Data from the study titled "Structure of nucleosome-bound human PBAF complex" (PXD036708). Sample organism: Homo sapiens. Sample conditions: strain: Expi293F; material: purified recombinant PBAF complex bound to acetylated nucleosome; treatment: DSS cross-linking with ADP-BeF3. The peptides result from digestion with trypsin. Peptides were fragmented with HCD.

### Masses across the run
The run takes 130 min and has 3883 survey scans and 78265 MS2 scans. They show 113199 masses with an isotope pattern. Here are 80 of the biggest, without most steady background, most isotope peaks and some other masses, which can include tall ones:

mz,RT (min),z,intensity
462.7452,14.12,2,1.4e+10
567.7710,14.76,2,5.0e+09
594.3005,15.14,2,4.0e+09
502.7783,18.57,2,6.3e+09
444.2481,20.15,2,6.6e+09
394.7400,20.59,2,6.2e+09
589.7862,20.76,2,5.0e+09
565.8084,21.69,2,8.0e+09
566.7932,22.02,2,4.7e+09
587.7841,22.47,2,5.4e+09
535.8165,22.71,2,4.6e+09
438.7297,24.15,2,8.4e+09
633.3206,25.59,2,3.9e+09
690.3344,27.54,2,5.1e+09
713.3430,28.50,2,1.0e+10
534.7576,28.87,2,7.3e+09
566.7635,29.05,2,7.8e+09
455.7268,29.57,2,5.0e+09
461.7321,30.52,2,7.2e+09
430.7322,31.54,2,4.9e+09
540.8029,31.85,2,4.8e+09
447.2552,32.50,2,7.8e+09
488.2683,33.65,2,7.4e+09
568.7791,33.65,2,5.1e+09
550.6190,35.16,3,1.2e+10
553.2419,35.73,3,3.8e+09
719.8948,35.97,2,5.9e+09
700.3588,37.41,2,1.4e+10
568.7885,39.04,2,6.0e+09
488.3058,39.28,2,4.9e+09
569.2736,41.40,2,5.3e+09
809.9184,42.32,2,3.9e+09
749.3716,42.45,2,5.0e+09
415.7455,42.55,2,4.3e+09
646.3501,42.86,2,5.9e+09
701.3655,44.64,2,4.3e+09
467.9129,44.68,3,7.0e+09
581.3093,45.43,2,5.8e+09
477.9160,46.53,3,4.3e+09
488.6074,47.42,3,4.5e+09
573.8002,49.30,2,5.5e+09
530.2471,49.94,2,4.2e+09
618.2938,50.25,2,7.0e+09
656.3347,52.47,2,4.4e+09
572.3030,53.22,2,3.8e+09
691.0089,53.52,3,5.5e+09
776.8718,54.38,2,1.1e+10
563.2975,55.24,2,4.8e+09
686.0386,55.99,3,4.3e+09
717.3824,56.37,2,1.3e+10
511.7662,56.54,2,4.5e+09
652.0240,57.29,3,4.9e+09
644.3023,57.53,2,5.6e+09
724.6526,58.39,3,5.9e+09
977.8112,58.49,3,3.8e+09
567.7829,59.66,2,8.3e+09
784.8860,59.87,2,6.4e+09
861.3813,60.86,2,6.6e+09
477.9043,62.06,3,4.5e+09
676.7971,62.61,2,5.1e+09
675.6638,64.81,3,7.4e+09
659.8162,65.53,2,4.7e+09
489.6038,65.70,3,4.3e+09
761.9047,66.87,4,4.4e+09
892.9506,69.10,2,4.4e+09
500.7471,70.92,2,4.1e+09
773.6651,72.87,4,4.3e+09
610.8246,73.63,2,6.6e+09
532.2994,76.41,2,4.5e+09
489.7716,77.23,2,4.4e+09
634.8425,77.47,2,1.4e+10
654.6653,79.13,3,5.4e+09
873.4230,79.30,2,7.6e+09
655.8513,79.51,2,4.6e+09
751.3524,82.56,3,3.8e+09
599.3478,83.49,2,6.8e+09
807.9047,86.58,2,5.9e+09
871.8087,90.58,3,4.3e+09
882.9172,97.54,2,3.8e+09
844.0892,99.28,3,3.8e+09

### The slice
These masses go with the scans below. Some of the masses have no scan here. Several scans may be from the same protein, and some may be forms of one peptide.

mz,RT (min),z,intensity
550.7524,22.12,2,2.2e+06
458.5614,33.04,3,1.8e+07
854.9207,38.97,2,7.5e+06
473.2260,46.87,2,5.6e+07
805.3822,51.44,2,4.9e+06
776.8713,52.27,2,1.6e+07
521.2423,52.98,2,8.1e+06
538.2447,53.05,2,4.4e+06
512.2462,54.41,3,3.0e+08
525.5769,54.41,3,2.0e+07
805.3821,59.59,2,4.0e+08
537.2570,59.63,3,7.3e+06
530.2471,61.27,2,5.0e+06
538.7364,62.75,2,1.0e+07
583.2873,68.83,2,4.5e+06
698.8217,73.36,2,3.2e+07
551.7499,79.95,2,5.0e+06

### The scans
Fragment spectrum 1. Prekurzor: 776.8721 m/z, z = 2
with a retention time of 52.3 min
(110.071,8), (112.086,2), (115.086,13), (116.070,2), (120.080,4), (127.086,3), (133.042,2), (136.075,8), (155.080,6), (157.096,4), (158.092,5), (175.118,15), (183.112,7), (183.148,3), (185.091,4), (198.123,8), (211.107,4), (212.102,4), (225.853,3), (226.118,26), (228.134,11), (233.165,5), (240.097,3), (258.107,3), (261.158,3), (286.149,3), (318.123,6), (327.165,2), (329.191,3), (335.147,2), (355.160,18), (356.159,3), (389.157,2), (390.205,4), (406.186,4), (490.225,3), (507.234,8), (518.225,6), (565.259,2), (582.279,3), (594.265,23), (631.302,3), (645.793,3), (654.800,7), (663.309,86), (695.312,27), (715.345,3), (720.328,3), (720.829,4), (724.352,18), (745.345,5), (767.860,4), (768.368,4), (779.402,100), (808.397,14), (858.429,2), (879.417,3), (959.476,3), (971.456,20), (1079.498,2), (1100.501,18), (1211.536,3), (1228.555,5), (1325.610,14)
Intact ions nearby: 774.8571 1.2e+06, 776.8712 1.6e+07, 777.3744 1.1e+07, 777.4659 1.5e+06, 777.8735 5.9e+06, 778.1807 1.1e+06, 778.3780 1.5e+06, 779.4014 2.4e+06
Shortlist:
#1 LNPQEYLTSTAC[+57.0215]R (secure)
Protein: SWI/SNF complex subunit SMARCC1 (SMARCC1, Q92922) (or a close relative)
Peaks accounted for:
(110.071,8) <unassigned>, (112.086,2) <immonium R-NH3>, (115.086,13) <unassigned>, (116.070,2) <unassigned>, (120.080,4) <unassigned>, (127.086,3) <unassigned>, (133.042,2) <immonium C(cam)>, (136.075,8) <immonium Y>, (155.080,6) <unassigned>, (157.096,4) <unassigned>, (158.092,5) <y(1)-NH3>, (175.118,15) <y(1)>, (183.112,7) <unassigned>, (183.148,3) <unassigned>, (185.091,4) <unassigned>, (198.123,8) <int. PQ-CO>, (211.107,4) <b(2)-NH3>, (212.102,4) <int. NP>, (225.853,3) <unassigned>, (226.118,26) <int. PQ>, (228.134,11) <b(2)>, (233.165,5) <unassigned>, (240.097,3) <int. QE-H2O>, (258.107,3) <int. QE>, (261.158,3) <unassigned>, (286.149,3) <unassigned>, (318.123,6) <y(2)-NH3>, (327.165,2) <unassigned>, (329.191,3) <unassigned>, (335.147,2) <y(2)>, (355.160,18) <int. PQE>, (356.159,3) <unassigned>, (389.157,2) <y(3)-NH3>, (390.205,4) <unassigned>, (406.186,4) <y(3)>, (490.225,3) <unassigned>, (507.234,8) <y(4)>, (518.225,6) <int. PQEY>, (565.259,2) <b(5)-NH3>, (582.279,3) <b(5)>, (594.265,23) <y(5)>, (631.302,3) <int. PQEYL>, (645.793,3) <unassigned>, (654.800,7) <y(11)-NH3^2>, (663.309,86) <y(11)^2>, (695.312,27) <y(6)>, (715.345,3) <unassigned>, (720.328,3) <y(12)^2>, (720.829,4) <y(12)^2 13C>, (724.352,18) <unassigned>, (745.345,5) <b(6)>, (767.860,4) <parent-H2O^2>, (768.368,4) <parent-NH3^2>, (779.402,100) <unassigned>, (808.397,14) <y(7)>, (858.429,2) <b(7)>, (879.417,3) <unassigned>, (959.476,3) <b(8)>, (971.456,20) <y(8)>, (1079.498,2) <unassigned>, (1100.501,18) <y(9)>, (1211.536,3) <y(10)-NH3>, (1228.555,5) <y(10)>, (1325.610,14) <y(11)>

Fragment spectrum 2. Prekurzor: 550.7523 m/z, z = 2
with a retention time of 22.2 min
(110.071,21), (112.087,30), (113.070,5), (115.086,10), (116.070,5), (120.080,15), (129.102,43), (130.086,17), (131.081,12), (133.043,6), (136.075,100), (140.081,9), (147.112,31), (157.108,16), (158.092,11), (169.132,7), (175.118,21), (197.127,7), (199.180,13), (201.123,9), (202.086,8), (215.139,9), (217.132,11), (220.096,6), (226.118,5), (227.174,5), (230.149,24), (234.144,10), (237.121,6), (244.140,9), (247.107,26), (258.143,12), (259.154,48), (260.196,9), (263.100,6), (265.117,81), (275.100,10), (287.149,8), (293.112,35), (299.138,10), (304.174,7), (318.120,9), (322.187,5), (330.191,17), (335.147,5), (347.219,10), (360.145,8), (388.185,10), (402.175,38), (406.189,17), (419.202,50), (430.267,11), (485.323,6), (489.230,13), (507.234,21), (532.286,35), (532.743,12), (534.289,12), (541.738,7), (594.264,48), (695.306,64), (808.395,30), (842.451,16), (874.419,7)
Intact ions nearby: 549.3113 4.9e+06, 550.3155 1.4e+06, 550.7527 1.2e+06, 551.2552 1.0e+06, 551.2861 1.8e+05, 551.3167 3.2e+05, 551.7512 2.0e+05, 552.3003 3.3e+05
Relative to scan 1, the neutral mass is about 452.24 Da lighter. Recurring here: that scan's y(1), y(2), y(3), y(4), y(5), y(6) and y(7). Shifted by that mass: that scan's b(6) to 293.112 (b(2) here).
Shortlist:
#1 EYLTSTAC[+57.0215]R (secure)
Protein: SWI/SNF complex subunit SMARCC1 (SMARCC1, Q92922) (or a close relative)
Peaks accounted for:
(110.071,21) <unassigned>, (112.087,30) <immonium R-NH3>, (113.070,5) <unassigned>, (115.086,10) <unassigned>, (116.070,5) <unassigned>, (120.080,15) <unassigned>, (129.102,43) <unassigned>, (130.086,17) <unassigned>, (131.081,12) <unassigned>, (133.043,6) <immonium C(cam)>, (136.075,100) <immonium Y>, (140.081,9) <unassigned>, (147.112,31) <unassigned>, (157.108,16) <y(1)-H2O>, (158.092,11) <y(1)-NH3>, (169.132,7) <unassigned>, (175.118,21) <y(1)>, (197.127,7) <int. LT-H2O>, (199.180,13) <unassigned>, (201.123,9) <unassigned>, (202.086,8) <unassigned>, (215.139,9) <int. LT>, (217.132,11) <unassigned>, (220.096,6) <unassigned>, (226.118,5) <unassigned>, (227.174,5) <unassigned>, (230.149,24) <unassigned>, (234.144,10) <unassigned>, (237.121,6) <unassigned>, (244.140,9) <unassigned>, (247.107,26) <unassigned>, (258.143,12) <unassigned>, (259.154,48) <unassigned>, (260.196,9) <unassigned>, (263.100,6) <unassigned>, (265.117,81) <a(2)>, (275.100,10) <b(2)-H2O>, (287.149,8) <unassigned>, (293.112,35) <b(2)>, (299.138,10) <unassigned>, (304.174,7) <unassigned>, (318.120,9) <y(2)-NH3>, (322.187,5) <unassigned>, (330.191,17) <unassigned>, (335.147,5) <y(2)>, (347.219,10) <unassigned>, (360.145,8) <unassigned>, (388.185,10) <b(3)-H2O>, (402.175,38) <unassigned>, (406.189,17) <y(3)>, (419.202,50) <unassigned>, (430.267,11) <unassigned>, (485.323,6) <unassigned>, (489.230,13) <b(4)-H2O>, (507.234,21) <y(4)>, (532.286,35) <unassigned>, (532.743,12) <unassigned>, (534.289,12) <unassigned>, (541.738,7) <unassigned>, (594.264,48) <y(5)>, (695.306,64) <y(6)>, (808.395,30) <y(7)>, (842.451,16) <unassigned>, (874.419,7) <unassigned>

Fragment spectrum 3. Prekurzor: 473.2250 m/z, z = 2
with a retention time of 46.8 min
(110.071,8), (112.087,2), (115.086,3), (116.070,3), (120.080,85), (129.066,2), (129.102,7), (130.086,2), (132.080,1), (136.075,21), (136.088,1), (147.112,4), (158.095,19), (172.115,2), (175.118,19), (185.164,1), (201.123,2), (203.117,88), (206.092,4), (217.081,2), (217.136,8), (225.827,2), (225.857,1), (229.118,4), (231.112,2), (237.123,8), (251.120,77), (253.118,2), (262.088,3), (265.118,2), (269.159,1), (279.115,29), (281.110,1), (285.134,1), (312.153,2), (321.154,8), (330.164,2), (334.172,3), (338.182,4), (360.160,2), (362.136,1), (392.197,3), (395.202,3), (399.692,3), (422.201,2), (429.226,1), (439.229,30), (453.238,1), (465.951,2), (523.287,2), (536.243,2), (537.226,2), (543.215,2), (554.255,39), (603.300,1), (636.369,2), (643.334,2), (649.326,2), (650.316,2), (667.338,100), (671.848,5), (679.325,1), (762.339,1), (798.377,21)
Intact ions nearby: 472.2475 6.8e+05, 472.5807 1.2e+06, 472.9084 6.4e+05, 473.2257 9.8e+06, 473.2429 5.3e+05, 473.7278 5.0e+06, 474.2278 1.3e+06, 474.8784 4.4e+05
Shortlist:
#1 FMIDTYR (secure)
Protein: SWI/SNF complex subunit SMARCC1 (SMARCC1, Q92922) (or a close relative)
Peaks accounted for:
(110.071,8) <unassigned>, (112.087,2) <immonium R-NH3>, (115.086,3) <unassigned>, (116.070,3) <unassigned>, (120.080,85) <immonium F>, (129.066,2) <unassigned>, (129.102,7) <unassigned>, (130.086,2) <unassigned>, (132.080,1) <unassigned>, (136.075,21) <immonium Y>, (136.088,1) <unassigned>, (147.112,4) <unassigned>, (158.095,19) <unassigned>, (172.115,2) <unassigned>, (175.118,19) <y(1)>, (185.164,1) <unassigned>, (201.123,2) <int. ID-CO>, (203.117,88) <unassigned>, (206.092,4) <unassigned>, (217.081,2) <int. DT>, (217.136,8) <unassigned>, (225.827,2) <unassigned>, (225.857,1) <unassigned>, (229.118,4) <int. ID>, (231.112,2) <unassigned>, (237.123,8) <int. TY-CO>, (251.120,77) <a(2)>, (253.118,2) <unassigned>, (262.088,3) <unassigned>, (265.118,2) <int. TY>, (269.159,1) <unassigned>, (279.115,29) <b(2)>, (281.110,1) <unassigned>, (285.134,1) <unassigned>, (312.153,2) <int. IDT-H2O>, (321.154,8) <y(2)-NH3>, (330.164,2) <int. IDT>, (334.172,3) <y(5)^2>, (338.182,4) <y(2)>, (360.160,2) <int. MID>, (362.136,1) <unassigned>, (392.197,3) <b(3)>, (395.202,3) <unassigned>, (399.692,3) <y(6)^2>, (422.201,2) <y(3)-NH3>, (429.226,1) <unassigned>, (439.229,30) <y(3)>, (453.238,1) <unassigned>, (465.951,2) <unassigned>, (523.287,2) <unassigned>, (536.243,2) <y(4)-H2O>, (537.226,2) <y(4)-NH3>, (543.215,2) <unassigned>, (554.255,39) <y(4)>, (603.300,1) <unassigned>, (636.369,2) <unassigned>, (643.334,2) <unassigned>, (649.326,2) <y(5)-H2O>, (650.316,2) <y(5)-NH3>, (667.338,100) <y(5)>, (671.848,5) <unassigned>, (679.325,1) <unassigned>, (762.339,1) <unassigned>, (798.377,21) <y(6)>

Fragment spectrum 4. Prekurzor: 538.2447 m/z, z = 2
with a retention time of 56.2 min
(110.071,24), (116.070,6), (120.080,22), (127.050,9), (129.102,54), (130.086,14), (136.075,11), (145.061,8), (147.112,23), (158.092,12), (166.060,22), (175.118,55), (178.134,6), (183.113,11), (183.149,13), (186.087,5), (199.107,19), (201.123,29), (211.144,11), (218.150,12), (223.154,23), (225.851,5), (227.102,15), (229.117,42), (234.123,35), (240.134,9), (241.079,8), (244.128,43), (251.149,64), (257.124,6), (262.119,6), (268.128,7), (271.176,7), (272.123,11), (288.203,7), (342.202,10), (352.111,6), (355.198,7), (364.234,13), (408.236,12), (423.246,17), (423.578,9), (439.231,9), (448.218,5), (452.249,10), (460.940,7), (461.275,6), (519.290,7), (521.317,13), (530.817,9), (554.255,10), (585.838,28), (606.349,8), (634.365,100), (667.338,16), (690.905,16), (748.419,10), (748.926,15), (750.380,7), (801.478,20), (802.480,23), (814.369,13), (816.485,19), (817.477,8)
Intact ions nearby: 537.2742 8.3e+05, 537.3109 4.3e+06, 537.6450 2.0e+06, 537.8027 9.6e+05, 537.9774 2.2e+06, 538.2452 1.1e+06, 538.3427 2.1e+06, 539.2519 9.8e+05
Relative to scan 3, this peptide measures about 130.04 Da heavier. Recurring here: scan 3's y(1), y(3), y(4) and y(5).
Shortlist:
#1 NFM[+15.9949]IDTYR (secure)
Protein: SWI/SNF complex subunit SMARCC1 (SMARCC1, Q92922) (or a close relative)
Peaks accounted for:
(110.071,24) <unassigned>, (116.070,6) <unassigned>, (120.080,22) <immonium F>, (127.050,9) <unassigned>, (129.102,54) <unassigned>, (130.086,14) <unassigned>, (136.075,11) <immonium Y>, (145.061,8) <unassigned>, (147.112,23) <unassigned>, (158.092,12) <y(1)-NH3>, (166.060,22) <unassigned>, (175.118,55) <y(1)>, (178.134,6) <unassigned>, (183.113,11) <unassigned>, (183.149,13) <unassigned>, (186.087,5) <unassigned>, (199.107,19) <unassigned>, (201.123,29) <unassigned>, (211.144,11) <unassigned>, (218.150,12) <unassigned>, (223.154,23) <unassigned>, (225.851,5) <unassigned>, (227.102,15) <unassigned>, (229.117,42) <unassigned>, (234.123,35) <a(2)>, (240.134,9) <unassigned>, (241.079,8) <unassigned>, (244.128,43) <unassigned>, (251.149,64) <unassigned>, (257.124,6) <unassigned>, (262.119,6) <b(2)>, (268.128,7) <unassigned>, (271.176,7) <unassigned>, (272.123,11) <unassigned>, (288.203,7) <unassigned>, (342.202,10) <unassigned>, (352.111,6) <unassigned>, (355.198,7) <unassigned>, (364.234,13) <unassigned>, (408.236,12) <unassigned>, (423.246,17) <unassigned>, (423.578,9) <unassigned>, (439.231,9) <y(3)>, (448.218,5) <unassigned>, (452.249,10) <unassigned>, (460.940,7) <unassigned>, (461.275,6) <unassigned>, (519.290,7) <unassigned>, (521.317,13) <unassigned>, (530.817,9) <unassigned>, (554.255,10) <y(4)>, (585.838,28) <unassigned>, (606.349,8) <unassigned>, (634.365,100) <unassigned>, (667.338,16) <y(5)>, (690.905,16) <unassigned>, (748.419,10) <unassigned>, (748.926,15) <unassigned>, (750.380,7) <y(6)-CH4SO>, (801.478,20) <unassigned>, (802.480,23) <unassigned>, (814.369,13) <y(6)>, (816.485,19) <unassigned>, (817.477,8) <unassigned>

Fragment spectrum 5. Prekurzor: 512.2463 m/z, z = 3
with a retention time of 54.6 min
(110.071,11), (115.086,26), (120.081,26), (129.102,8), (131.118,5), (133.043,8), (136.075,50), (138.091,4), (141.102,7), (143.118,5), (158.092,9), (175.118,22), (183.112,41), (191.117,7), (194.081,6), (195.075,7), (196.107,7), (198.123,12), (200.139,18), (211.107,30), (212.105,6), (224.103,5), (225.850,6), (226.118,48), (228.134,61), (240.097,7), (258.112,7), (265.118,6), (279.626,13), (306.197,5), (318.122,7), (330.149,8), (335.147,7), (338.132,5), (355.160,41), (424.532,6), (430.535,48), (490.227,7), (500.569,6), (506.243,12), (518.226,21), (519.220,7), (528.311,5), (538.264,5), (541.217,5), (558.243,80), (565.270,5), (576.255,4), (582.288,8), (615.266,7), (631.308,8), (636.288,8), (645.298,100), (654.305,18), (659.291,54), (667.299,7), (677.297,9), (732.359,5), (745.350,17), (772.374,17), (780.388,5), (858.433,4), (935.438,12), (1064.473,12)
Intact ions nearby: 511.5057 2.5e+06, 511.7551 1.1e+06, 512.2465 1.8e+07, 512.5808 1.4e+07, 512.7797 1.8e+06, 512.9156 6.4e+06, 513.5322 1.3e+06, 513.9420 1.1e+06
Shortlist:
#1 LNPQEYLTST[-18.0106]AC[+57.0215]R (uncertain)
#2 LNPQEYLTS[-18.0106]TAC[+57.0215]R (uncertain)
#3 LNPQEYLT[-18.0106]STAC[+57.0215]R (outside chance)
The fragments leave the site open.
Protein: SWI/SNF complex subunit SMARCC1 (SMARCC1, Q92922) (or a close relative)
Peaks accounted for under the best match:
(110.071,11) <unassigned>, (115.086,26) <unassigned>, (120.081,26) <unassigned>, (129.102,8) <unassigned>, (131.118,5) <unassigned>, (133.043,8) <immonium C(cam)>, (136.075,50) <immonium Y>, (138.091,4) <unassigned>, (141.102,7) <unassigned>, (143.118,5) <unassigned>, (158.092,9) <y(1)-NH3>, (175.118,22) <y(1)>, (183.112,41) <unassigned>, (191.117,7) <unassigned>, (194.081,6) <unassigned>, (195.075,7) <unassigned>, (196.107,7) <unassigned>, (198.123,12) <int. PQ-CO>, (200.139,18) <a(2)>, (211.107,30) <b(2)-NH3>, (212.105,6) <unassigned>, (224.103,5) <unassigned>, (225.850,6) <unassigned>, (226.118,48) <int. PQ>, (228.134,61) <b(2)>, (240.097,7) <unassigned>, (258.112,7) <unassigned>, (265.118,6) <unassigned>, (279.626,13) <y(5)-H2O^2>, (306.197,5) <unassigned>, (318.122,7) <y(2)-NH3>, (330.149,8) <y(6)-H2O^2>, (335.147,7) <y(2)>, (338.132,5) <unassigned>, (355.160,41) <int. PQE>, (424.532,6) <unassigned>, (430.535,48) <unassigned>, (490.227,7) <unassigned>, (500.569,6) <unassigned>, (506.243,12) <parent-H2O^3>, (518.226,21) <int. PQEY>, (519.220,7) <unassigned>, (528.311,5) <unassigned>, (538.264,5) <unassigned>, (541.217,5) <unassigned>, (558.243,80) <y(5)-H2O>, (565.270,5) <unassigned>, (576.255,4) <y(5)>, (582.288,8) <b(5)>, (615.266,7) <unassigned>, (631.308,8) <int. PQEYL>, (636.288,8) <unassigned>, (645.298,100) <y(11)-H2O^2>, (654.305,18) <y(11)^2>, (659.291,54) <y(6)-H2O>, (667.299,7) <unassigned>, (677.297,9) <y(6)>, (732.359,5) <int. PQEYLT>, (745.350,17) <b(6)>, (772.374,17) <y(7)-H2O>, (780.388,5) <unassigned>, (858.433,4) <b(7)>, (935.438,12) <y(8)-H2O>, (1064.473,12) <y(9)-H2O>

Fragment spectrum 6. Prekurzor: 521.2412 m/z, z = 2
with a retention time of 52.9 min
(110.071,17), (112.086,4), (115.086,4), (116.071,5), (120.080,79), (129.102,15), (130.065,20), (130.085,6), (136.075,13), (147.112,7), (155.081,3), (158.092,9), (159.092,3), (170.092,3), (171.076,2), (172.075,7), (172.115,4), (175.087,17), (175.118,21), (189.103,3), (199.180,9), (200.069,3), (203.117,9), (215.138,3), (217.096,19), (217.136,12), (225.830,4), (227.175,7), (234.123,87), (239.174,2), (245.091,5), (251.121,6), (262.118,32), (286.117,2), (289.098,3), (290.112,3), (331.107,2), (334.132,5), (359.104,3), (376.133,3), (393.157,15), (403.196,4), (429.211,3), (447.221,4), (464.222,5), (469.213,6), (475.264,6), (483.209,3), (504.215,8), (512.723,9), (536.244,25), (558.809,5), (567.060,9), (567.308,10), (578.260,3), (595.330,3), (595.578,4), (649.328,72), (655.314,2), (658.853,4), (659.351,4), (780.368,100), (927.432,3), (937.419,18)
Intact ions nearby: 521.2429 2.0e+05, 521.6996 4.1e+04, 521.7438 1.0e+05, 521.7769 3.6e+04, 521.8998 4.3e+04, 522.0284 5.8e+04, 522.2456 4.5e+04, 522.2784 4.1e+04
Shortlist:
#1 NFMID[-18.0106]TYR (uncertain)
#2 NFMIDT[-18.0106]YR (uncertain)
The fragments leave the site open.
Protein: SWI/SNF complex subunit SMARCC1 (SMARCC1, Q92922) (or a close relative)
Peaks accounted for under the best match:
(110.071,17) <unassigned>, (112.086,4) <immonium R-NH3>, (115.086,4) <unassigned>, (116.071,5) <unassigned>, (120.080,79) <immonium F>, (129.102,15) <unassigned>, (130.065,20) <unassigned>, (130.085,6) <unassigned>, (136.075,13) <immonium Y>, (147.112,7) <unassigned>, (155.081,3) <unassigned>, (158.092,9) <y(1)-NH3>, (159.092,3) <unassigned>, (170.092,3) <unassigned>, (171.076,2) <unassigned>, (172.075,7) <unassigned>, (172.115,4) <unassigned>, (175.087,17) <unassigned>, (175.118,21) <y(1)>, (189.103,3) <unassigned>, (199.180,9) <unassigned>, (200.069,3) <unassigned>, (203.117,9) <unassigned>, (215.138,3) <unassigned>, (217.096,19) <unassigned>, (217.136,12) <unassigned>, (225.830,4) <unassigned>, (227.175,7) <unassigned>, (234.123,87) <a(2)>, (239.174,2) <unassigned>, (245.091,5) <b(2)-NH3>, (251.121,6) <unassigned>, (262.118,32) <b(2)>, (286.117,2) <unassigned>, (289.098,3) <unassigned>, (290.112,3) <unassigned>, (331.107,2) <unassigned>, (334.132,5) <unassigned>, (359.104,3) <unassigned>, (376.133,3) <b(3)-NH3>, (393.157,15) <b(3)>, (403.196,4) <unassigned>, (429.211,3) <unassigned>, (447.221,4) <unassigned>, (464.222,5) <y(7)^2>, (469.213,6) <unassigned>, (475.264,6) <unassigned>, (483.209,3) <unassigned>, (504.215,8) <unassigned>, (512.723,9) <unassigned>, (536.244,25) <y(4)>, (558.809,5) <unassigned>, (567.060,9) <unassigned>, (567.308,10) <unassigned>, (578.260,3) <unassigned>, (595.330,3) <unassigned>, (595.578,4) <unassigned>, (649.328,72) <y(5)>, (655.314,2) <unassigned>, (658.853,4) <unassigned>, (659.351,4) <unassigned>, (780.368,100) <y(6)>, (927.432,3) <y(7)>, (937.419,18) <unassigned>

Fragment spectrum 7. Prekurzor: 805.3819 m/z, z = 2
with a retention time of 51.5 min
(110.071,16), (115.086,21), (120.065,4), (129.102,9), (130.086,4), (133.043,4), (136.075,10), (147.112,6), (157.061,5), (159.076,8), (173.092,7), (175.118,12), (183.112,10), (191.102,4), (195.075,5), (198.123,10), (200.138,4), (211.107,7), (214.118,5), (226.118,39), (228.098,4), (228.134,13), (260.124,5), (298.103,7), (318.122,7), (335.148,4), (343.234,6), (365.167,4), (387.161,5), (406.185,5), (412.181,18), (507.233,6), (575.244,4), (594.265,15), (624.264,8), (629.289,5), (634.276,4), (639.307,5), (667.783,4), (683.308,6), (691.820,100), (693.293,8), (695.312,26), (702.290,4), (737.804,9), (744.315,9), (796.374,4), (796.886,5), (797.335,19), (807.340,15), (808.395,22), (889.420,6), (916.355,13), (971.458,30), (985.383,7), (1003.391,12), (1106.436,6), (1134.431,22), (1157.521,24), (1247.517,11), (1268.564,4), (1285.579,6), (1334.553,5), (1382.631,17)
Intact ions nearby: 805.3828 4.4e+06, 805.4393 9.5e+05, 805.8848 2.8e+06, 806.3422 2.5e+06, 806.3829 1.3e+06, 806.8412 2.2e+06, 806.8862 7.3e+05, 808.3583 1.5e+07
Relative to scan 1, this peptide measures about 57.02 Da heavier. Shared peaks include that scan's y(1), y(2), y(3), y(4), y(5), y(6), y(7) and y(8). Shifted by that mass, divided by the ion's charge: that scan's b(5) to 639.307, y(9) to 1157.521, y(10) to 1285.579, y(11) to 1382.631, y(11)^2 to 691.820.
Shortlist:
#1 LNPQE[+57.0215]YLTSTAC[+57.0215]R (probable)
Protein: SWI/SNF complex subunit SMARCC1 (SMARCC1, Q92922) (or a close relative)
Peaks accounted for:
(110.071,16) <unassigned>, (115.086,21) <unassigned>, (120.065,4) <unassigned>, (129.102,9) <unassigned>, (130.086,4) <unassigned>, (133.043,4) <immonium C(cam)>, (136.075,10) <immonium Y>, (147.112,6) <unassigned>, (157.061,5) <unassigned>, (159.076,8) <unassigned>, (173.092,7) <int. TA>, (175.118,12) <y(1)>, (183.112,10) <unassigned>, (191.102,4) <unassigned>, (195.075,5) <unassigned>, (198.123,10) <int. PQ-CO>, (200.138,4) <a(2)>, (211.107,7) <b(2)-NH3>, (214.118,5) <unassigned>, (226.118,39) <int. PQ>, (228.098,4) <unassigned>, (228.134,13) <b(2)>, (260.124,5) <int. STA>, (298.103,7) <unassigned>, (318.122,7) <y(2)-NH3>, (335.148,4) <y(2)>, (343.234,6) <unassigned>, (365.167,4) <unassigned>, (387.161,5) <unassigned>, (406.185,5) <y(3)>, (412.181,18) <int. PQE[+57.0215]>, (507.233,6) <y(4)>, (575.244,4) <int. PQE[+57.0215]Y>, (594.265,15) <y(5)>, (624.264,8) <unassigned>, (629.289,5) <unassigned>, (634.276,4) <unassigned>, (639.307,5) <b(5)>, (667.783,4) <unassigned>, (683.308,6) <y(11)-NH3^2>, (691.820,100) <y(11)^2>, (693.293,8) <unassigned>, (695.312,26) <y(6)>, (702.290,4) <unassigned>, (737.804,9) <unassigned>, (744.315,9) <unassigned>, (796.374,4) <parent-H2O^2>, (796.886,5) <unassigned>, (797.335,19) <unassigned>, (807.340,15) <unassigned>, (808.395,22) <y(7)>, (889.420,6) <unassigned>, (916.355,13) <unassigned>, (971.458,30) <y(8)>, (985.383,7) <unassigned>, (1003.391,12) <unassigned>, (1106.436,6) <unassigned>, (1134.431,22) <unassigned>, (1157.521,24) <y(9)>, (1247.517,11) <unassigned>, (1268.564,4) <y(10)-NH3>, (1285.579,6) <y(10)>, (1334.553,5) <unassigned>, (1382.631,17) <y(11)>

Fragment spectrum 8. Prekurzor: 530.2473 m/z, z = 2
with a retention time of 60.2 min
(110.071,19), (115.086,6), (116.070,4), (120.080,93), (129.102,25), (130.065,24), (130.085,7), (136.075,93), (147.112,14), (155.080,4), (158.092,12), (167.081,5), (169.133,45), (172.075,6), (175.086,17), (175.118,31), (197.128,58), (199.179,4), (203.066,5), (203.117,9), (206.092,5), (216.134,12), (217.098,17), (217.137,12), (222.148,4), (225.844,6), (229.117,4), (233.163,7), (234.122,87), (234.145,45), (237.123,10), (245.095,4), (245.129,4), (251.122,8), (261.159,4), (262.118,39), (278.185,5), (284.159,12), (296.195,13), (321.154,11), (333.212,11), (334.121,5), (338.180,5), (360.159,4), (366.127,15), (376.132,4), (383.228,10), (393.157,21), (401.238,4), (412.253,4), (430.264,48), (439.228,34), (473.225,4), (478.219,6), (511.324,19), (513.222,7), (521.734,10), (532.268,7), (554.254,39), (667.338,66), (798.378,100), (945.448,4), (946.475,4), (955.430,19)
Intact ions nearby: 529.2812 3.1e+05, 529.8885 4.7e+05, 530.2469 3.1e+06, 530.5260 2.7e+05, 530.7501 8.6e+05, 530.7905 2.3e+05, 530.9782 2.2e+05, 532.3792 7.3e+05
Compared with scan 4, this peptide measures about 15.99 Da lighter. Shared peaks include scan 4's b(2), y(1), y(3), y(4) and y(5). Shifted by that mass: scan 4's y(6) to 798.378.
Shortlist:
#1 NFMIDTYR (secure)
Protein: SWI/SNF complex subunit SMARCC1 (SMARCC1, Q92922) (or a close relative)
Peaks accounted for:
(110.071,19) <unassigned>, (115.086,6) <unassigned>, (116.070,4) <unassigned>, (120.080,93) <immonium F>, (129.102,25) <unassigned>, (130.065,24) <unassigned>, (130.085,7) <unassigned>, (136.075,93) <immonium Y>, (147.112,14) <unassigned>, (155.080,4) <unassigned>, (158.092,12) <y(1)-NH3>, (167.081,5) <unassigned>, (169.133,45) <unassigned>, (172.075,6) <unassigned>, (175.086,17) <unassigned>, (175.118,31) <y(1)>, (197.128,58) <unassigned>, (199.179,4) <unassigned>, (203.066,5) <unassigned>, (203.117,9) <unassigned>, (206.092,5) <unassigned>, (216.134,12) <unassigned>, (217.098,17) <unassigned>, (217.137,12) <int. MI-CO>, (222.148,4) <unassigned>, (225.844,6) <unassigned>, (229.117,4) <int. ID>, (233.163,7) <unassigned>, (234.122,87) <a(2)>, (234.145,45) <unassigned>, (237.123,10) <unassigned>, (245.095,4) <unassigned>, (245.129,4) <int. MI>, (251.122,8) <unassigned>, (261.159,4) <unassigned>, (262.118,39) <b(2)>, (278.185,5) <unassigned>, (284.159,12) <unassigned>, (296.195,13) <unassigned>, (321.154,11) <y(2)-NH3>, (333.212,11) <unassigned>, (334.121,5) <unassigned>, (338.180,5) <y(2)>, (360.159,4) <int. MID>, (366.127,15) <unassigned>, (376.132,4) <b(3)-NH3>, (383.228,10) <unassigned>, (393.157,21) <b(3)>, (401.238,4) <unassigned>, (412.253,4) <unassigned>, (430.264,48) <unassigned>, (439.228,34) <y(3)>, (473.225,4) <y(7)^2>, (478.219,6) <unassigned>, (511.324,19) <unassigned>, (513.222,7) <unassigned>, (521.734,10) <parent-NH3^2>, (532.268,7) <unassigned>, (554.254,39) <y(4)>, (667.338,66) <y(5)>, (798.378,100) <y(6)>, (945.448,4) <y(7)>, (946.475,4) <unassigned>, (955.430,19) <unassigned>

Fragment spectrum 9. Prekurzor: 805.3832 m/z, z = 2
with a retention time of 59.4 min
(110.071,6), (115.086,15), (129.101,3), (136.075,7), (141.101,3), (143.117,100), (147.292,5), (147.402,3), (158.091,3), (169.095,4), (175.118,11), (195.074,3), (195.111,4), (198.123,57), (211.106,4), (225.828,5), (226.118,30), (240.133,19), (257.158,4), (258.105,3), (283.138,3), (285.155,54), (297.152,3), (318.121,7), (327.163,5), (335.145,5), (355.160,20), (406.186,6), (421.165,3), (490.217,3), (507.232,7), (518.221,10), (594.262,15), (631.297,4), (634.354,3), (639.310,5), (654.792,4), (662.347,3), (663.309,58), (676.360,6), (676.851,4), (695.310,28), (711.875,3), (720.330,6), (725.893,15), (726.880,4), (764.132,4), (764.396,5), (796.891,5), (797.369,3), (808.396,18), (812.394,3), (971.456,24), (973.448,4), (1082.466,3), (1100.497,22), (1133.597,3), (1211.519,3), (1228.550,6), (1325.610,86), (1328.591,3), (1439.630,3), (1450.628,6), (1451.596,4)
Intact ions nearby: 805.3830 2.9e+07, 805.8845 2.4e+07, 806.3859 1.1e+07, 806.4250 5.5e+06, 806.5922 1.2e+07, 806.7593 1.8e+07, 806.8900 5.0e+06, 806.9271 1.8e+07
Same precursor as scan 7, but 8 min later. A modification may sit on another residue here, which would move the fragments between the two sites. Recurring here: scan 7's y(1), y(2), y(3), y(4), y(5), y(6), y(7) and y(8).
Shortlist:
#1 [+57.0215]-LNPQEYLTSTAC[+57.0215]R (probable)
Protein: SWI/SNF complex subunit SMARCC1 (SMARCC1, Q92922) (or a close relative)
Peaks accounted for:
(110.071,6) <unassigned>, (115.086,15) <unassigned>, (129.101,3) <unassigned>, (136.075,7) <immonium Y>, (141.101,3) <unassigned>, (143.117,100) <a(1)>, (147.292,5) <unassigned>, (147.402,3) <unassigned>, (158.091,3) <y(1)-NH3>, (169.095,4) <unassigned>, (175.118,11) <y(1)>, (195.074,3) <unassigned>, (195.111,4) <unassigned>, (198.123,57) <int. PQ-CO>, (211.106,4) <unassigned>, (225.828,5) <unassigned>, (226.118,30) <int. PQ>, (240.133,19) <unassigned>, (257.158,4) <a(2)>, (258.105,3) <int. QE>, (283.138,3) <unassigned>, (285.155,54) <b(2)>, (297.152,3) <unassigned>, (318.121,7) <y(2)-NH3>, (327.163,5) <unassigned>, (335.145,5) <y(2)>, (355.160,20) <int. PQE>, (406.186,6) <y(3)>, (421.165,3) <unassigned>, (490.217,3) <unassigned>, (507.232,7) <y(4)>, (518.221,10) <int. PQEY>, (594.262,15) <y(5)>, (631.297,4) <unassigned>, (634.354,3) <unassigned>, (639.310,5) <b(5)>, (654.792,4) <y(11)-NH3^2>, (662.347,3) <unassigned>, (663.309,58) <y(11)^2>, (676.360,6) <unassigned>, (676.851,4) <unassigned>, (695.310,28) <y(6)>, (711.875,3) <unassigned>, (720.330,6) <y(12)^2>, (725.893,15) <unassigned>, (726.880,4) <unassigned>, (764.132,4) <unassigned>, (764.396,5) <unassigned>, (796.891,5) <unassigned>, (797.369,3) <unassigned>, (808.396,18) <y(7)>, (812.394,3) <unassigned>, (971.456,24) <y(8)>, (973.448,4) <unassigned>, (1082.466,3) <unassigned>, (1100.497,22) <y(9)>, (1133.597,3) <unassigned>, (1211.519,3) <y(10)-NH3>, (1228.550,6) <y(10)>, (1325.610,86) <y(11)>, (1328.591,3) <unassigned>, (1439.630,3) <unassigned>, (1450.628,6) <unassigned>, (1451.596,4) <unassigned>

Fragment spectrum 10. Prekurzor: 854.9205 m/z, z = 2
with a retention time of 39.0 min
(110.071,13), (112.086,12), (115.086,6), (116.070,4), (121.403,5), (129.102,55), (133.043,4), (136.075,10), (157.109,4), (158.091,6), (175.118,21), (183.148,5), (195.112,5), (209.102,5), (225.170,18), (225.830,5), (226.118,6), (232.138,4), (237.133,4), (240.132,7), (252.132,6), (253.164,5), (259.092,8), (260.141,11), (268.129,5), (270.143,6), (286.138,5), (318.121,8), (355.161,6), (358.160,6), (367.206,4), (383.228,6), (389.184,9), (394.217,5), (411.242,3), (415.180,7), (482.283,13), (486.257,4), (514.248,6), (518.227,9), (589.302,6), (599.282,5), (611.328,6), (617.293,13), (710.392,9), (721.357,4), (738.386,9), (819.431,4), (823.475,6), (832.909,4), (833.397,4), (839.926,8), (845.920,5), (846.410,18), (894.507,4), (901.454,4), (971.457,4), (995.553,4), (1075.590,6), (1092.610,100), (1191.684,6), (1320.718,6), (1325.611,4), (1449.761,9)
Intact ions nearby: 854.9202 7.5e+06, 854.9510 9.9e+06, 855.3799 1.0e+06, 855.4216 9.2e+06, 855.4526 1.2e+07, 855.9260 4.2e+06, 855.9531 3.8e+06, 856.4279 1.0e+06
Compared with scan 9, this peptide measures about 99.07 Da heavier. The peaks in common include that scan's y(1), y(8) and y(11). Moved by the same mass: that scan's b(5) to 738.386 (b(6) here).
Shortlist:
#1 RLNPQEYLTSTAC[+57.0215]R (probable)
Protein: SWI/SNF complex subunit SMARCC1 (SMARCC1, Q92922) (or a close relative)
Peaks accounted for:
(110.071,13) <unassigned>, (112.086,12) <immonium R-NH3>, (115.086,6) <unassigned>, (116.070,4) <unassigned>, (121.403,5) <unassigned>, (129.102,55) <unassigned>, (133.043,4) <immonium C(cam)>, (136.075,10) <immonium Y>, (157.109,4) <y(1)-H2O>, (158.091,6) <y(1)-NH3>, (175.118,21) <y(1)>, (183.148,5) <unassigned>, (195.112,5) <unassigned>, (209.102,5) <unassigned>, (225.170,18) <unassigned>, (225.830,5) <unassigned>, (226.118,6) <unassigned>, (232.138,4) <unassigned>, (237.133,4) <unassigned>, (240.132,7) <unassigned>, (252.132,6) <unassigned>, (253.164,5) <b(2)-NH3>, (259.092,8) <unassigned>, (260.141,11) <unassigned>, (268.129,5) <unassigned>, (270.143,6) <unassigned>, (286.138,5) <unassigned>, (318.121,8) <y(2)-NH3>, (355.161,6) <unassigned>, (358.160,6) <unassigned>, (367.206,4) <b(3)-NH3>, (383.228,6) <unassigned>, (389.184,9) <unassigned>, (394.217,5) <unassigned>, (411.242,3) <unassigned>, (415.180,7) <unassigned>, (482.283,13) <unassigned>, (486.257,4) <unassigned>, (514.248,6) <unassigned>, (518.227,9) <unassigned>, (589.302,6) <unassigned>, (599.282,5) <unassigned>, (611.328,6) <unassigned>, (617.293,13) <unassigned>, (710.392,9) <a(6)>, (721.357,4) <b(6)-NH3>, (738.386,9) <b(6)>, (819.431,4) <unassigned>, (823.475,6) <unassigned>, (832.909,4) <unassigned>, (833.397,4) <unassigned>, (839.926,8) <unassigned>, (845.920,5) <parent-H2O^2>, (846.410,18) <parent-NH3^2>, (894.507,4) <unassigned>, (901.454,4) <b(7)>, (971.457,4) <y(8)>, (995.553,4) <unassigned>, (1075.590,6) <unassigned>, (1092.610,100) <unassigned>, (1191.684,6) <unassigned>, (1320.718,6) <unassigned>, (1325.611,4) <y(11)>, (1449.761,9) <unassigned>

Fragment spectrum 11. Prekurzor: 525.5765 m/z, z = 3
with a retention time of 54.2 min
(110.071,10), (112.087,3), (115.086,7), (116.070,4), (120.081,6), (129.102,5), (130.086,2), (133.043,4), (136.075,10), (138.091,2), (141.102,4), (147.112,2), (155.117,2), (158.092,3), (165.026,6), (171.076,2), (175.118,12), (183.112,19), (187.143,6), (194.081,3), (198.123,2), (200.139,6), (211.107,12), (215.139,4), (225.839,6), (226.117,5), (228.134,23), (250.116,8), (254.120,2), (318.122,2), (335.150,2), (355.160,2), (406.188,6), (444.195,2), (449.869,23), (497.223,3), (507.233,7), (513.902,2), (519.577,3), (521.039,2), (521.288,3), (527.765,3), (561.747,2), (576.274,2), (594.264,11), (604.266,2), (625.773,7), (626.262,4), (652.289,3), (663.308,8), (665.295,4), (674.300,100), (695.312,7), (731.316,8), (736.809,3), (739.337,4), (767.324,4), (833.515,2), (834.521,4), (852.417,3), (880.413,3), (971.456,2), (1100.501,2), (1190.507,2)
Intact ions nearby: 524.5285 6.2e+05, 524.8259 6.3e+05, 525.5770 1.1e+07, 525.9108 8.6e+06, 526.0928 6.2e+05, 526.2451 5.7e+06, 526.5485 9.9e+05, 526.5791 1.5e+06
Against scan 1, this peptide measures about 21.98 Da heavier. Recurring here: that scan's b(2), y(1), y(2), y(3), y(4), y(5), y(6) and y(8). Shifted by that mass, divided by the ion's charge: that scan's b(5) to 604.266, b(6) to 767.324, b(7) to 880.413, y(11)^2 to 674.300, y(12)^2 to 731.316.
Shortlist:
#1 LNPQEYLTSTAC[+57.0215]R, carrying a sodium ion in place of a proton (+21.982 Da) at an undetermined site (probable)
Protein: SWI/SNF complex subunit SMARCC1 (SMARCC1, Q92922) (or a close relative)
Peaks accounted for:
(110.071,10) <unassigned>, (112.087,3) <immonium R-NH3>, (115.086,7) <unassigned>, (116.070,4) <unassigned>, (120.081,6) <unassigned>, (129.102,5) <unassigned>, (130.086,2) <unassigned>, (133.043,4) <immonium C(cam)>, (136.075,10) <immonium Y>, (138.091,2) <unassigned>, (141.102,4) <unassigned>, (147.112,2) <unassigned>, (155.117,2) <unassigned>, (158.092,3) <y(1)-NH3>, (165.026,6) <unassigned>, (171.076,2) <unassigned>, (175.118,12) <y(1)>, (183.112,19) <unassigned>, (187.143,6) <int. LT-CO>, (194.081,3) <unassigned>, (198.123,2) <int. PQ-CO>, (200.139,6) <a(2)>, (211.107,12) <b(2)-NH3>, (215.139,4) <int. LT>, (225.839,6) <unassigned>, (226.117,5) <int. PQ>, (228.134,23) <b(2)>, (250.116,8) <unassigned>, (254.120,2) <y(4)^2>, (318.122,2) <y(2)-NH3>, (335.150,2) <y(2)>, (355.160,2) <unassigned>, (406.188,6) <y(3)>, (444.195,2) <unassigned>, (449.869,23) <y(11)^3>, (497.223,3) <unassigned>, (507.233,7) <y(4)>, (513.902,2) <unassigned>, (519.577,3) <parent-H2O^3>, (521.039,2) <unassigned>, (521.288,3) <unassigned>, (527.765,3) <unassigned>, (561.747,2) <y(9)^2>, (576.274,2) <a(5)>, (594.264,11) <y(5)>, (604.266,2) <b(5)>, (625.773,7) <y(10)^2>, (626.262,4) <unassigned>, (652.289,3) <unassigned>, (663.308,8) <unassigned>, (665.295,4) <y(11)-H2O^2>, (674.300,100) <y(11)^2>, (695.312,7) <y(6)>, (731.316,8) <y(12)^2>, (736.809,3) <unassigned>, (739.337,4) <a(6)>, (767.324,4) <b(6)>, (833.515,2) <unassigned>, (834.521,4) <unassigned>, (852.417,3) <a(7)>, (880.413,3) <b(7)>, (971.456,2) <y(8)>, (1100.501,2) <unassigned>, (1190.507,2) <unassigned>

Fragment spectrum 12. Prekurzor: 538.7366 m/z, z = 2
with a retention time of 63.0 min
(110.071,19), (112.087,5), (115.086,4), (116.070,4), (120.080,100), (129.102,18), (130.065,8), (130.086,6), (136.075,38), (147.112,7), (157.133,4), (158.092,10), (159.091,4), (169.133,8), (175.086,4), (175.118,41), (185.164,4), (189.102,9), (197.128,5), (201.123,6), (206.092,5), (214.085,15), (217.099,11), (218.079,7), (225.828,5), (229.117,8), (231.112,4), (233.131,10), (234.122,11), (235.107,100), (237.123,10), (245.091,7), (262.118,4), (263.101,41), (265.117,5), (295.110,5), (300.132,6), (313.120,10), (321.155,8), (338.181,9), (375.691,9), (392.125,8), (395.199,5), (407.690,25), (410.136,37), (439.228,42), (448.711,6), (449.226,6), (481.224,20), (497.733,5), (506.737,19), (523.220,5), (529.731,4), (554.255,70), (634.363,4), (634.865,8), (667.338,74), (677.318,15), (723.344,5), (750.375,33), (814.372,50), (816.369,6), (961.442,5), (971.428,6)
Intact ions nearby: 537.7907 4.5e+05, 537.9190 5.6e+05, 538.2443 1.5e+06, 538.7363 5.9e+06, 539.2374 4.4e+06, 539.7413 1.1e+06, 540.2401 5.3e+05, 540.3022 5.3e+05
Relative to scan 4, this peptide measures about 0.98 Da heavier. The peaks in common include that scan's y(1), y(3), y(4), y(5) and y(6). Moved by the same mass: scan 4's b(2) to 263.101.
Shortlist:
#1 N[+0.9840]FM[+15.9949]IDTYR (secure)
Protein: SWI/SNF complex subunit SMARCC1 (SMARCC1, Q92922) (or a close relative)
Peaks accounted for:
(110.071,19) <unassigned>, (112.087,5) <immonium R-NH3>, (115.086,4) <unassigned>, (116.070,4) <unassigned>, (120.080,100) <immonium F>, (129.102,18) <unassigned>, (130.065,8) <unassigned>, (130.086,6) <unassigned>, (136.075,38) <immonium Y>, (147.112,7) <unassigned>, (157.133,4) <unassigned>, (158.092,10) <y(1)-NH3>, (159.091,4) <unassigned>, (169.133,8) <unassigned>, (175.086,4) <unassigned>, (175.118,41) <y(1)>, (185.164,4) <unassigned>, (189.102,9) <unassigned>, (197.128,5) <unassigned>, (201.123,6) <int. ID-CO>, (206.092,5) <unassigned>, (214.085,15) <unassigned>, (217.099,11) <unassigned>, (218.079,7) <unassigned>, (225.828,5) <unassigned>, (229.117,8) <int. ID>, (231.112,4) <unassigned>, (233.131,10) <unassigned>, (234.122,11) <unassigned>, (235.107,100) <a(2)>, (237.123,10) <int. TY-CO>, (245.091,7) <b(2)-H2O>, (262.118,4) <unassigned>, (263.101,41) <b(2)>, (265.117,5) <int. TY>, (295.110,5) <int. FM[+15.9949]>, (300.132,6) <unassigned>, (313.120,10) <unassigned>, (321.155,8) <y(2)-NH3>, (338.181,9) <y(2)>, (375.691,9) <y(6)-CH4SO^2>, (392.125,8) <b(3)-H2O>, (395.199,5) <unassigned>, (407.690,25) <y(6)^2>, (410.136,37) <b(3)>, (439.228,42) <y(3)>, (448.711,6) <unassigned>, (449.226,6) <y(7)-CH4SO^2>, (481.224,20) <y(7)^2>, (497.733,5) <unassigned>, (506.737,19) <parent-CH4SO^2>, (523.220,5) <b(4)>, (529.731,4) <parent-H2O^2>, (554.255,70) <y(4)>, (634.363,4) <unassigned>, (634.865,8) <unassigned>, (667.338,74) <y(5)>, (677.318,15) <unassigned>, (723.344,5) <unassigned>, (750.375,33) <y(6)-CH4SO>, (814.372,50) <y(6)>, (816.369,6) <unassigned>, (961.442,5) <y(7)>, (971.428,6) <unassigned>

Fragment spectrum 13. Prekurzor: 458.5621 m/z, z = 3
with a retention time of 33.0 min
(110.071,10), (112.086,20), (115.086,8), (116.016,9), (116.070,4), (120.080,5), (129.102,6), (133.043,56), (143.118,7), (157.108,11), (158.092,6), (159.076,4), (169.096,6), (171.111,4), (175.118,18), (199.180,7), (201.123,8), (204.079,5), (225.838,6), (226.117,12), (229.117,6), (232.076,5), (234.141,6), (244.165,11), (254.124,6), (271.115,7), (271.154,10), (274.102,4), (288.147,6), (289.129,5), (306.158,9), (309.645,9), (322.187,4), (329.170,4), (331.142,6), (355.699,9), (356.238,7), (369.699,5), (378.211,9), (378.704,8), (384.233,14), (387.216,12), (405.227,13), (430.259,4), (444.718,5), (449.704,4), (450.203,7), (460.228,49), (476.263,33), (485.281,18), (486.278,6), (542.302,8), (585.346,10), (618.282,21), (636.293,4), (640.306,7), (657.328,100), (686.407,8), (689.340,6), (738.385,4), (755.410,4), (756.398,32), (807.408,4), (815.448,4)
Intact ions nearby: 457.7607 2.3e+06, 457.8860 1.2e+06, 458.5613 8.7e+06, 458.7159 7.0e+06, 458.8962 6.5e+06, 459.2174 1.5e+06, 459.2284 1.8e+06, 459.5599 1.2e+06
Shortlist: no peptide assigned

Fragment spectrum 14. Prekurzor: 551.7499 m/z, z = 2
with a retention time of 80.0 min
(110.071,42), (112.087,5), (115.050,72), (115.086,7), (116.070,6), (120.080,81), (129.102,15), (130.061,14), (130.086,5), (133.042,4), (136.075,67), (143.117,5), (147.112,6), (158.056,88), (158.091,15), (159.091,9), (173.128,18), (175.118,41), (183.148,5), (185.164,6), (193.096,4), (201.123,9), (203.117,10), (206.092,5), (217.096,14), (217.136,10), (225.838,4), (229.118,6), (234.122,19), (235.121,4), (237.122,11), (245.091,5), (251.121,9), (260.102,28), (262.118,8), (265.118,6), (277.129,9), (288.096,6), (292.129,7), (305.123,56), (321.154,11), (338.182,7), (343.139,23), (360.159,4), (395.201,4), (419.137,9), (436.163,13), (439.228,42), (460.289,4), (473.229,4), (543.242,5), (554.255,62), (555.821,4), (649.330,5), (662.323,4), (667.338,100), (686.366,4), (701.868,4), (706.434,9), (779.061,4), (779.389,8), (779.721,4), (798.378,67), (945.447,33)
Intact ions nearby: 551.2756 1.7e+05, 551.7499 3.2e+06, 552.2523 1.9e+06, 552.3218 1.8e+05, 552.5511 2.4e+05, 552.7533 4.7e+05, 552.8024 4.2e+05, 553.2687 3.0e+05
Relative to scan 8, the neutral mass is about 43.01 Da heavier. The peaks in common include scan 8's y(1), y(2), y(3), y(4), y(5), y(6), y(7) and y(7)^2. Moved by the same mass: scan 8's b(2) to 305.123, b(3) to 436.163.
Shortlist:
#1 [+43.0058]-NFMIDTYR (probable)
Protein: SWI/SNF complex subunit SMARCC1 (SMARCC1, Q92922) (or a close relative)
Peaks accounted for:
(110.071,42) <unassigned>, (112.087,5) <immonium R-NH3>, (115.050,72) <unassigned>, (115.086,7) <unassigned>, (116.070,6) <unassigned>, (120.080,81) <immonium F>, (129.102,15) <unassigned>, (130.061,14) <a(1)>, (130.086,5) <unassigned>, (133.042,4) <unassigned>, (136.075,67) <immonium Y>, (143.117,5) <unassigned>, (147.112,6) <unassigned>, (158.056,88) <b(1)>, (158.091,15) <y(1)-NH3>, (159.091,9) <unassigned>, (173.128,18) <unassigned>, (175.118,41) <y(1)>, (183.148,5) <unassigned>, (185.164,6) <unassigned>, (193.096,4) <unassigned>, (201.123,9) <int. ID-CO>, (203.117,10) <unassigned>, (206.092,5) <unassigned>, (217.096,14) <unassigned>, (217.136,10) <unassigned>, (225.838,4) <unassigned>, (229.118,6) <int. ID>, (234.122,19) <unassigned>, (235.121,4) <unassigned>, (237.122,11) <int. TY-CO>, (245.091,5) <unassigned>, (251.121,9) <unassigned>, (260.102,28) <unassigned>, (262.118,8) <unassigned>, (265.118,6) <int. TY>, (277.129,9) <a(2)>, (288.096,6) <b(2)-NH3>, (292.129,7) <unassigned>, (305.123,56) <b(2)>, (321.154,11) <y(2)-NH3>, (338.182,7) <y(2)>, (343.139,23) <unassigned>, (360.159,4) <int. MID>, (395.201,4) <unassigned>, (419.137,9) <b(3)-NH3>, (436.163,13) <b(3)>, (439.228,42) <y(3)>, (460.289,4) <unassigned>, (473.229,4) <y(7)^2>, (543.242,5) <parent-NH3^2>, (554.255,62) <y(4)>, (555.821,4) <unassigned>, (649.330,5) <y(5)-H2O>, (662.323,4) <unassigned>, (667.338,100) <y(5)>, (686.366,4) <unassigned>, (701.868,4) <unassigned>, (706.434,9) <unassigned>, (779.061,4) <unassigned>, (779.389,8) <unassigned>, (779.721,4) <unassigned>, (798.378,67) <y(6)>, (945.447,33) <y(7)>

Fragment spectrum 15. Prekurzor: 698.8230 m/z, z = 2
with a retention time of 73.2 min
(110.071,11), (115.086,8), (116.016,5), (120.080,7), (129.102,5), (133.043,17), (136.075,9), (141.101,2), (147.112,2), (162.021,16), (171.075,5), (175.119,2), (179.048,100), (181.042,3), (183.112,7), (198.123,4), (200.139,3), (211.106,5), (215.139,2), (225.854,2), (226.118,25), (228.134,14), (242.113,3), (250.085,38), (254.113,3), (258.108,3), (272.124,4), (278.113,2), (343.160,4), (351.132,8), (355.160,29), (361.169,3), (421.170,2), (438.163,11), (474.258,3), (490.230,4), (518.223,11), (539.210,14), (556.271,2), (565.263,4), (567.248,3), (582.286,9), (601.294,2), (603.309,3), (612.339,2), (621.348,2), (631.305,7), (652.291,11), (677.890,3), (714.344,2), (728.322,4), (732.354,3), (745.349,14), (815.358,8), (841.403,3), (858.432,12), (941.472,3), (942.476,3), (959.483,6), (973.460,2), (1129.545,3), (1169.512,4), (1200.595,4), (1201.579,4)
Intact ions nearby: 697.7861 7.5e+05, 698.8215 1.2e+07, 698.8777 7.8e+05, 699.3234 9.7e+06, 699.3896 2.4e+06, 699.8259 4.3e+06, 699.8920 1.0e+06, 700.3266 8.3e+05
Compared with scan 1, this peptide measures about 156.10 Da lighter. Shared peaks include that scan's b(2), b(5), b(6), b(7) and b(8). Moved by the same mass: scan 1's y(2) to 179.048 (y(1) here), y(3) to 250.085 (y(2) here), y(4) to 351.132 (y(3) here), y(5) to 438.163 (y(4) here), y(6) to 539.210 (y(5) here).
Shortlist:
#1 LNPQEYLTSTAC[+57.0215] (secure)
Protein: SWI/SNF complex subunit SMARCC1 (SMARCC1, Q92922) (or a close relative)
Peaks accounted for:
(110.071,11) <unassigned>, (115.086,8) <unassigned>, (116.016,5) <unassigned>, (120.080,7) <unassigned>, (129.102,5) <unassigned>, (133.043,17) <immonium C(cam)>, (136.075,9) <immonium Y>, (141.101,2) <unassigned>, (147.112,2) <unassigned>, (162.021,16) <unassigned>, (171.075,5) <unassigned>, (175.119,2) <unassigned>, (179.048,100) <y(1)>, (181.042,3) <unassigned>, (183.112,7) <unassigned>, (198.123,4) <int. PQ-CO>, (200.139,3) <a(2)>, (211.106,5) <b(2)-NH3>, (215.139,2) <int. LT>, (225.854,2) <unassigned>, (226.118,25) <int. PQ>, (228.134,14) <b(2)>, (242.113,3) <unassigned>, (250.085,38) <y(2)>, (254.113,3) <unassigned>, (258.108,3) <int. QE>, (272.124,4) <unassigned>, (278.113,2) <unassigned>, (343.160,4) <unassigned>, (351.132,8) <y(3)>, (355.160,29) <int. PQE>, (361.169,3) <int. TSTA>, (421.170,2) <int. QEY>, (438.163,11) <y(4)>, (474.258,3) <unassigned>, (490.230,4) <unassigned>, (518.223,11) <int. PQEY>, (539.210,14) <y(5)>, (556.271,2) <unassigned>, (565.263,4) <b(5)-NH3>, (567.248,3) <unassigned>, (582.286,9) <b(5)>, (601.294,2) <unassigned>, (603.309,3) <unassigned>, (612.339,2) <unassigned>, (621.348,2) <unassigned>, (631.305,7) <int. PQEYL>, (652.291,11) <y(6)>, (677.890,3) <unassigned>, (714.344,2) <unassigned>, (728.322,4) <b(6)-NH3>, (732.354,3) <int. PQEYLT>, (745.349,14) <b(6)>, (815.358,8) <y(7)>, (841.403,3) <b(7)-NH3>, (858.432,12) <b(7)>, (941.472,3) <b(8)-H2O>, (942.476,3) <b(8)-H2O 13C>, (959.483,6) <b(8)>, (973.460,2) <unassigned>, (1129.545,3) <b(10)-H2O>, (1169.512,4) <y(10)>, (1200.595,4) <b(11)-H2O>, (1201.579,4) <b(11)-NH3>

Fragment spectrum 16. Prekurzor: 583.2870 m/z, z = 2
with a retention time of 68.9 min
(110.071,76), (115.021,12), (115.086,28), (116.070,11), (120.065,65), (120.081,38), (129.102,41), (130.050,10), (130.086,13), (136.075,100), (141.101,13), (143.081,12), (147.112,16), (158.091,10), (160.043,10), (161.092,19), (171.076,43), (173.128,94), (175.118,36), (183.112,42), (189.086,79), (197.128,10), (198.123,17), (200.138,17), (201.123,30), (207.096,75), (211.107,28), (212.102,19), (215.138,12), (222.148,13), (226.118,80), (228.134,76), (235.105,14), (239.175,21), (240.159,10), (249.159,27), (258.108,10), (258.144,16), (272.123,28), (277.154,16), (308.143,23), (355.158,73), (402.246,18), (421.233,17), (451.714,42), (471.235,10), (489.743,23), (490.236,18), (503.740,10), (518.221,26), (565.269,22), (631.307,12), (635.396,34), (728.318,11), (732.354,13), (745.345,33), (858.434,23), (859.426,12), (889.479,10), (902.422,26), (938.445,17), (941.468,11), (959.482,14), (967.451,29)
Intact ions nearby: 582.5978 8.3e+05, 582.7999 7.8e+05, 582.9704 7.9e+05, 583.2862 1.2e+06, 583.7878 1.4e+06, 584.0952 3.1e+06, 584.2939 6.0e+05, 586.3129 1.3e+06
Compared with scan 15, this peptide measures about 231.07 Da lighter. Recurring here: that scan's b(2), b(6), b(7) and b(8). Shifted by that mass: scan 15's y(4) to 207.096 (y(2) here), y(5) to 308.143 (y(3) here), y(10) to 938.445 (y(8) here).
Shortlist:
#1 LNPQEYLTST (secure)
Protein: SWI/SNF complex subunit SMARCC1 (SMARCC1, Q92922) (or a close relative)
Peaks accounted for:
(110.071,76) <unassigned>, (115.021,12) <unassigned>, (115.086,28) <unassigned>, (116.070,11) <unassigned>, (120.065,65) <y(1)>, (120.081,38) <unassigned>, (129.102,41) <unassigned>, (130.050,10) <unassigned>, (130.086,13) <unassigned>, (136.075,100) <immonium Y>, (141.101,13) <unassigned>, (143.081,12) <unassigned>, (147.112,16) <unassigned>, (158.091,10) <unassigned>, (160.043,10) <unassigned>, (161.092,19) <unassigned>, (171.076,43) <unassigned>, (173.128,94) <unassigned>, (175.118,36) <unassigned>, (183.112,42) <unassigned>, (189.086,79) <y(2)-H2O>, (197.128,10) <unassigned>, (198.123,17) <unassigned>, (200.138,17) <a(2)>, (201.123,30) <unassigned>, (207.096,75) <y(2)>, (211.107,28) <b(2)-NH3>, (212.102,19) <unassigned>, (215.138,12) <unassigned>, (222.148,13) <unassigned>, (226.118,80) <unassigned>, (228.134,76) <b(2)>, (235.105,14) <unassigned>, (239.175,21) <unassigned>, (240.159,10) <unassigned>, (249.159,27) <unassigned>, (258.108,10) <unassigned>, (258.144,16) <unassigned>, (272.123,28) <unassigned>, (277.154,16) <unassigned>, (308.143,23) <y(3)>, (355.158,73) <int. PQE>, (402.246,18) <unassigned>, (421.233,17) <y(4)>, (451.714,42) <unassigned>, (471.235,10) <unassigned>, (489.743,23) <unassigned>, (490.236,18) <unassigned>, (503.740,10) <unassigned>, (518.221,26) <int. PQEY>, (565.269,22) <unassigned>, (631.307,12) <int. PQEYL>, (635.396,34) <unassigned>, (728.318,11) <b(6)-NH3>, (732.354,13) <int. PQEYLT>, (745.345,33) <b(6)>, (858.434,23) <b(7)>, (859.426,12) <unassigned>, (889.479,10) <unassigned>, (902.422,26) <unassigned>, (938.445,17) <y(8)>, (941.468,11) <b(8)-H2O>, (959.482,14) <b(8)>, (967.451,29) <unassigned>

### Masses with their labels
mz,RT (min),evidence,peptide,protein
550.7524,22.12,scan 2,EYLTSTAC[+57.0215]R,SMARCC1 (or a close relative)
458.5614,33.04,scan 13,not assigned,-
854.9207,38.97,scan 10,RLNPQEYLTSTAC[+57.0215]R,SMARCC1 (or a close relative)
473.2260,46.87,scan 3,FMIDTYR,SMARCC1 (or a close relative)
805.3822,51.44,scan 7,LNPQE[+57.0215]YLTSTAC[+57.0215]R,SMARCC1 (or a close relative)
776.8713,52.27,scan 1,LNPQEYLTSTAC[+57.0215]R,SMARCC1 (or a close relative)
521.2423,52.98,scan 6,NFMID[-18.0106]TYR (site uncertain),SMARCC1 (or a close relative)
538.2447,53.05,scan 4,NFM[+15.9949]IDTYR,SMARCC1 (or a close relative)
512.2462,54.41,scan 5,LNPQEYLTST[-18.0106]AC[+57.0215]R (site uncertain),SMARCC1 (or a close relative)
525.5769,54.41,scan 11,"LNPQEYLTSTAC[+57.0215]R and a sodium ion in place of a proton (+21.982 Da), position not fixed by the fragments",SMARCC1 (or a close relative)
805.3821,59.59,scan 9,[+57.0215]-LNPQEYLTSTAC[+57.0215]R,SMARCC1 (or a close relative)
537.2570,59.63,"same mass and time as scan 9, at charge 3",[+57.0215]-LNPQEYLTSTAC[+57.0215]R,SMARCC1 (or a close relative)
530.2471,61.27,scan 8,NFMIDTYR,SMARCC1 (or a close relative)
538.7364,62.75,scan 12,N[+0.9840]FM[+15.9949]IDTYR,SMARCC1 (or a close relative)
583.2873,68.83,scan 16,LNPQEYLTST,SMARCC1 (or a close relative)
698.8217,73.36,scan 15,LNPQEYLTSTAC[+57.0215],SMARCC1 (or a close relative)
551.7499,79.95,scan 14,[+43.0058]-NFMIDTYR,SMARCC1 (or a close relative)

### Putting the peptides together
- Scans 1, 2, 3, 4, 5, 6, 7, 8, 9, 10, 11, 12, 14, 15 and 16: 7 peptides of SWI/SNF complex subunit SMARCC1 (SMARCC1, Q92922). These scans cover residues 492-512 of its 1105 residues. Each could also come from a close relative.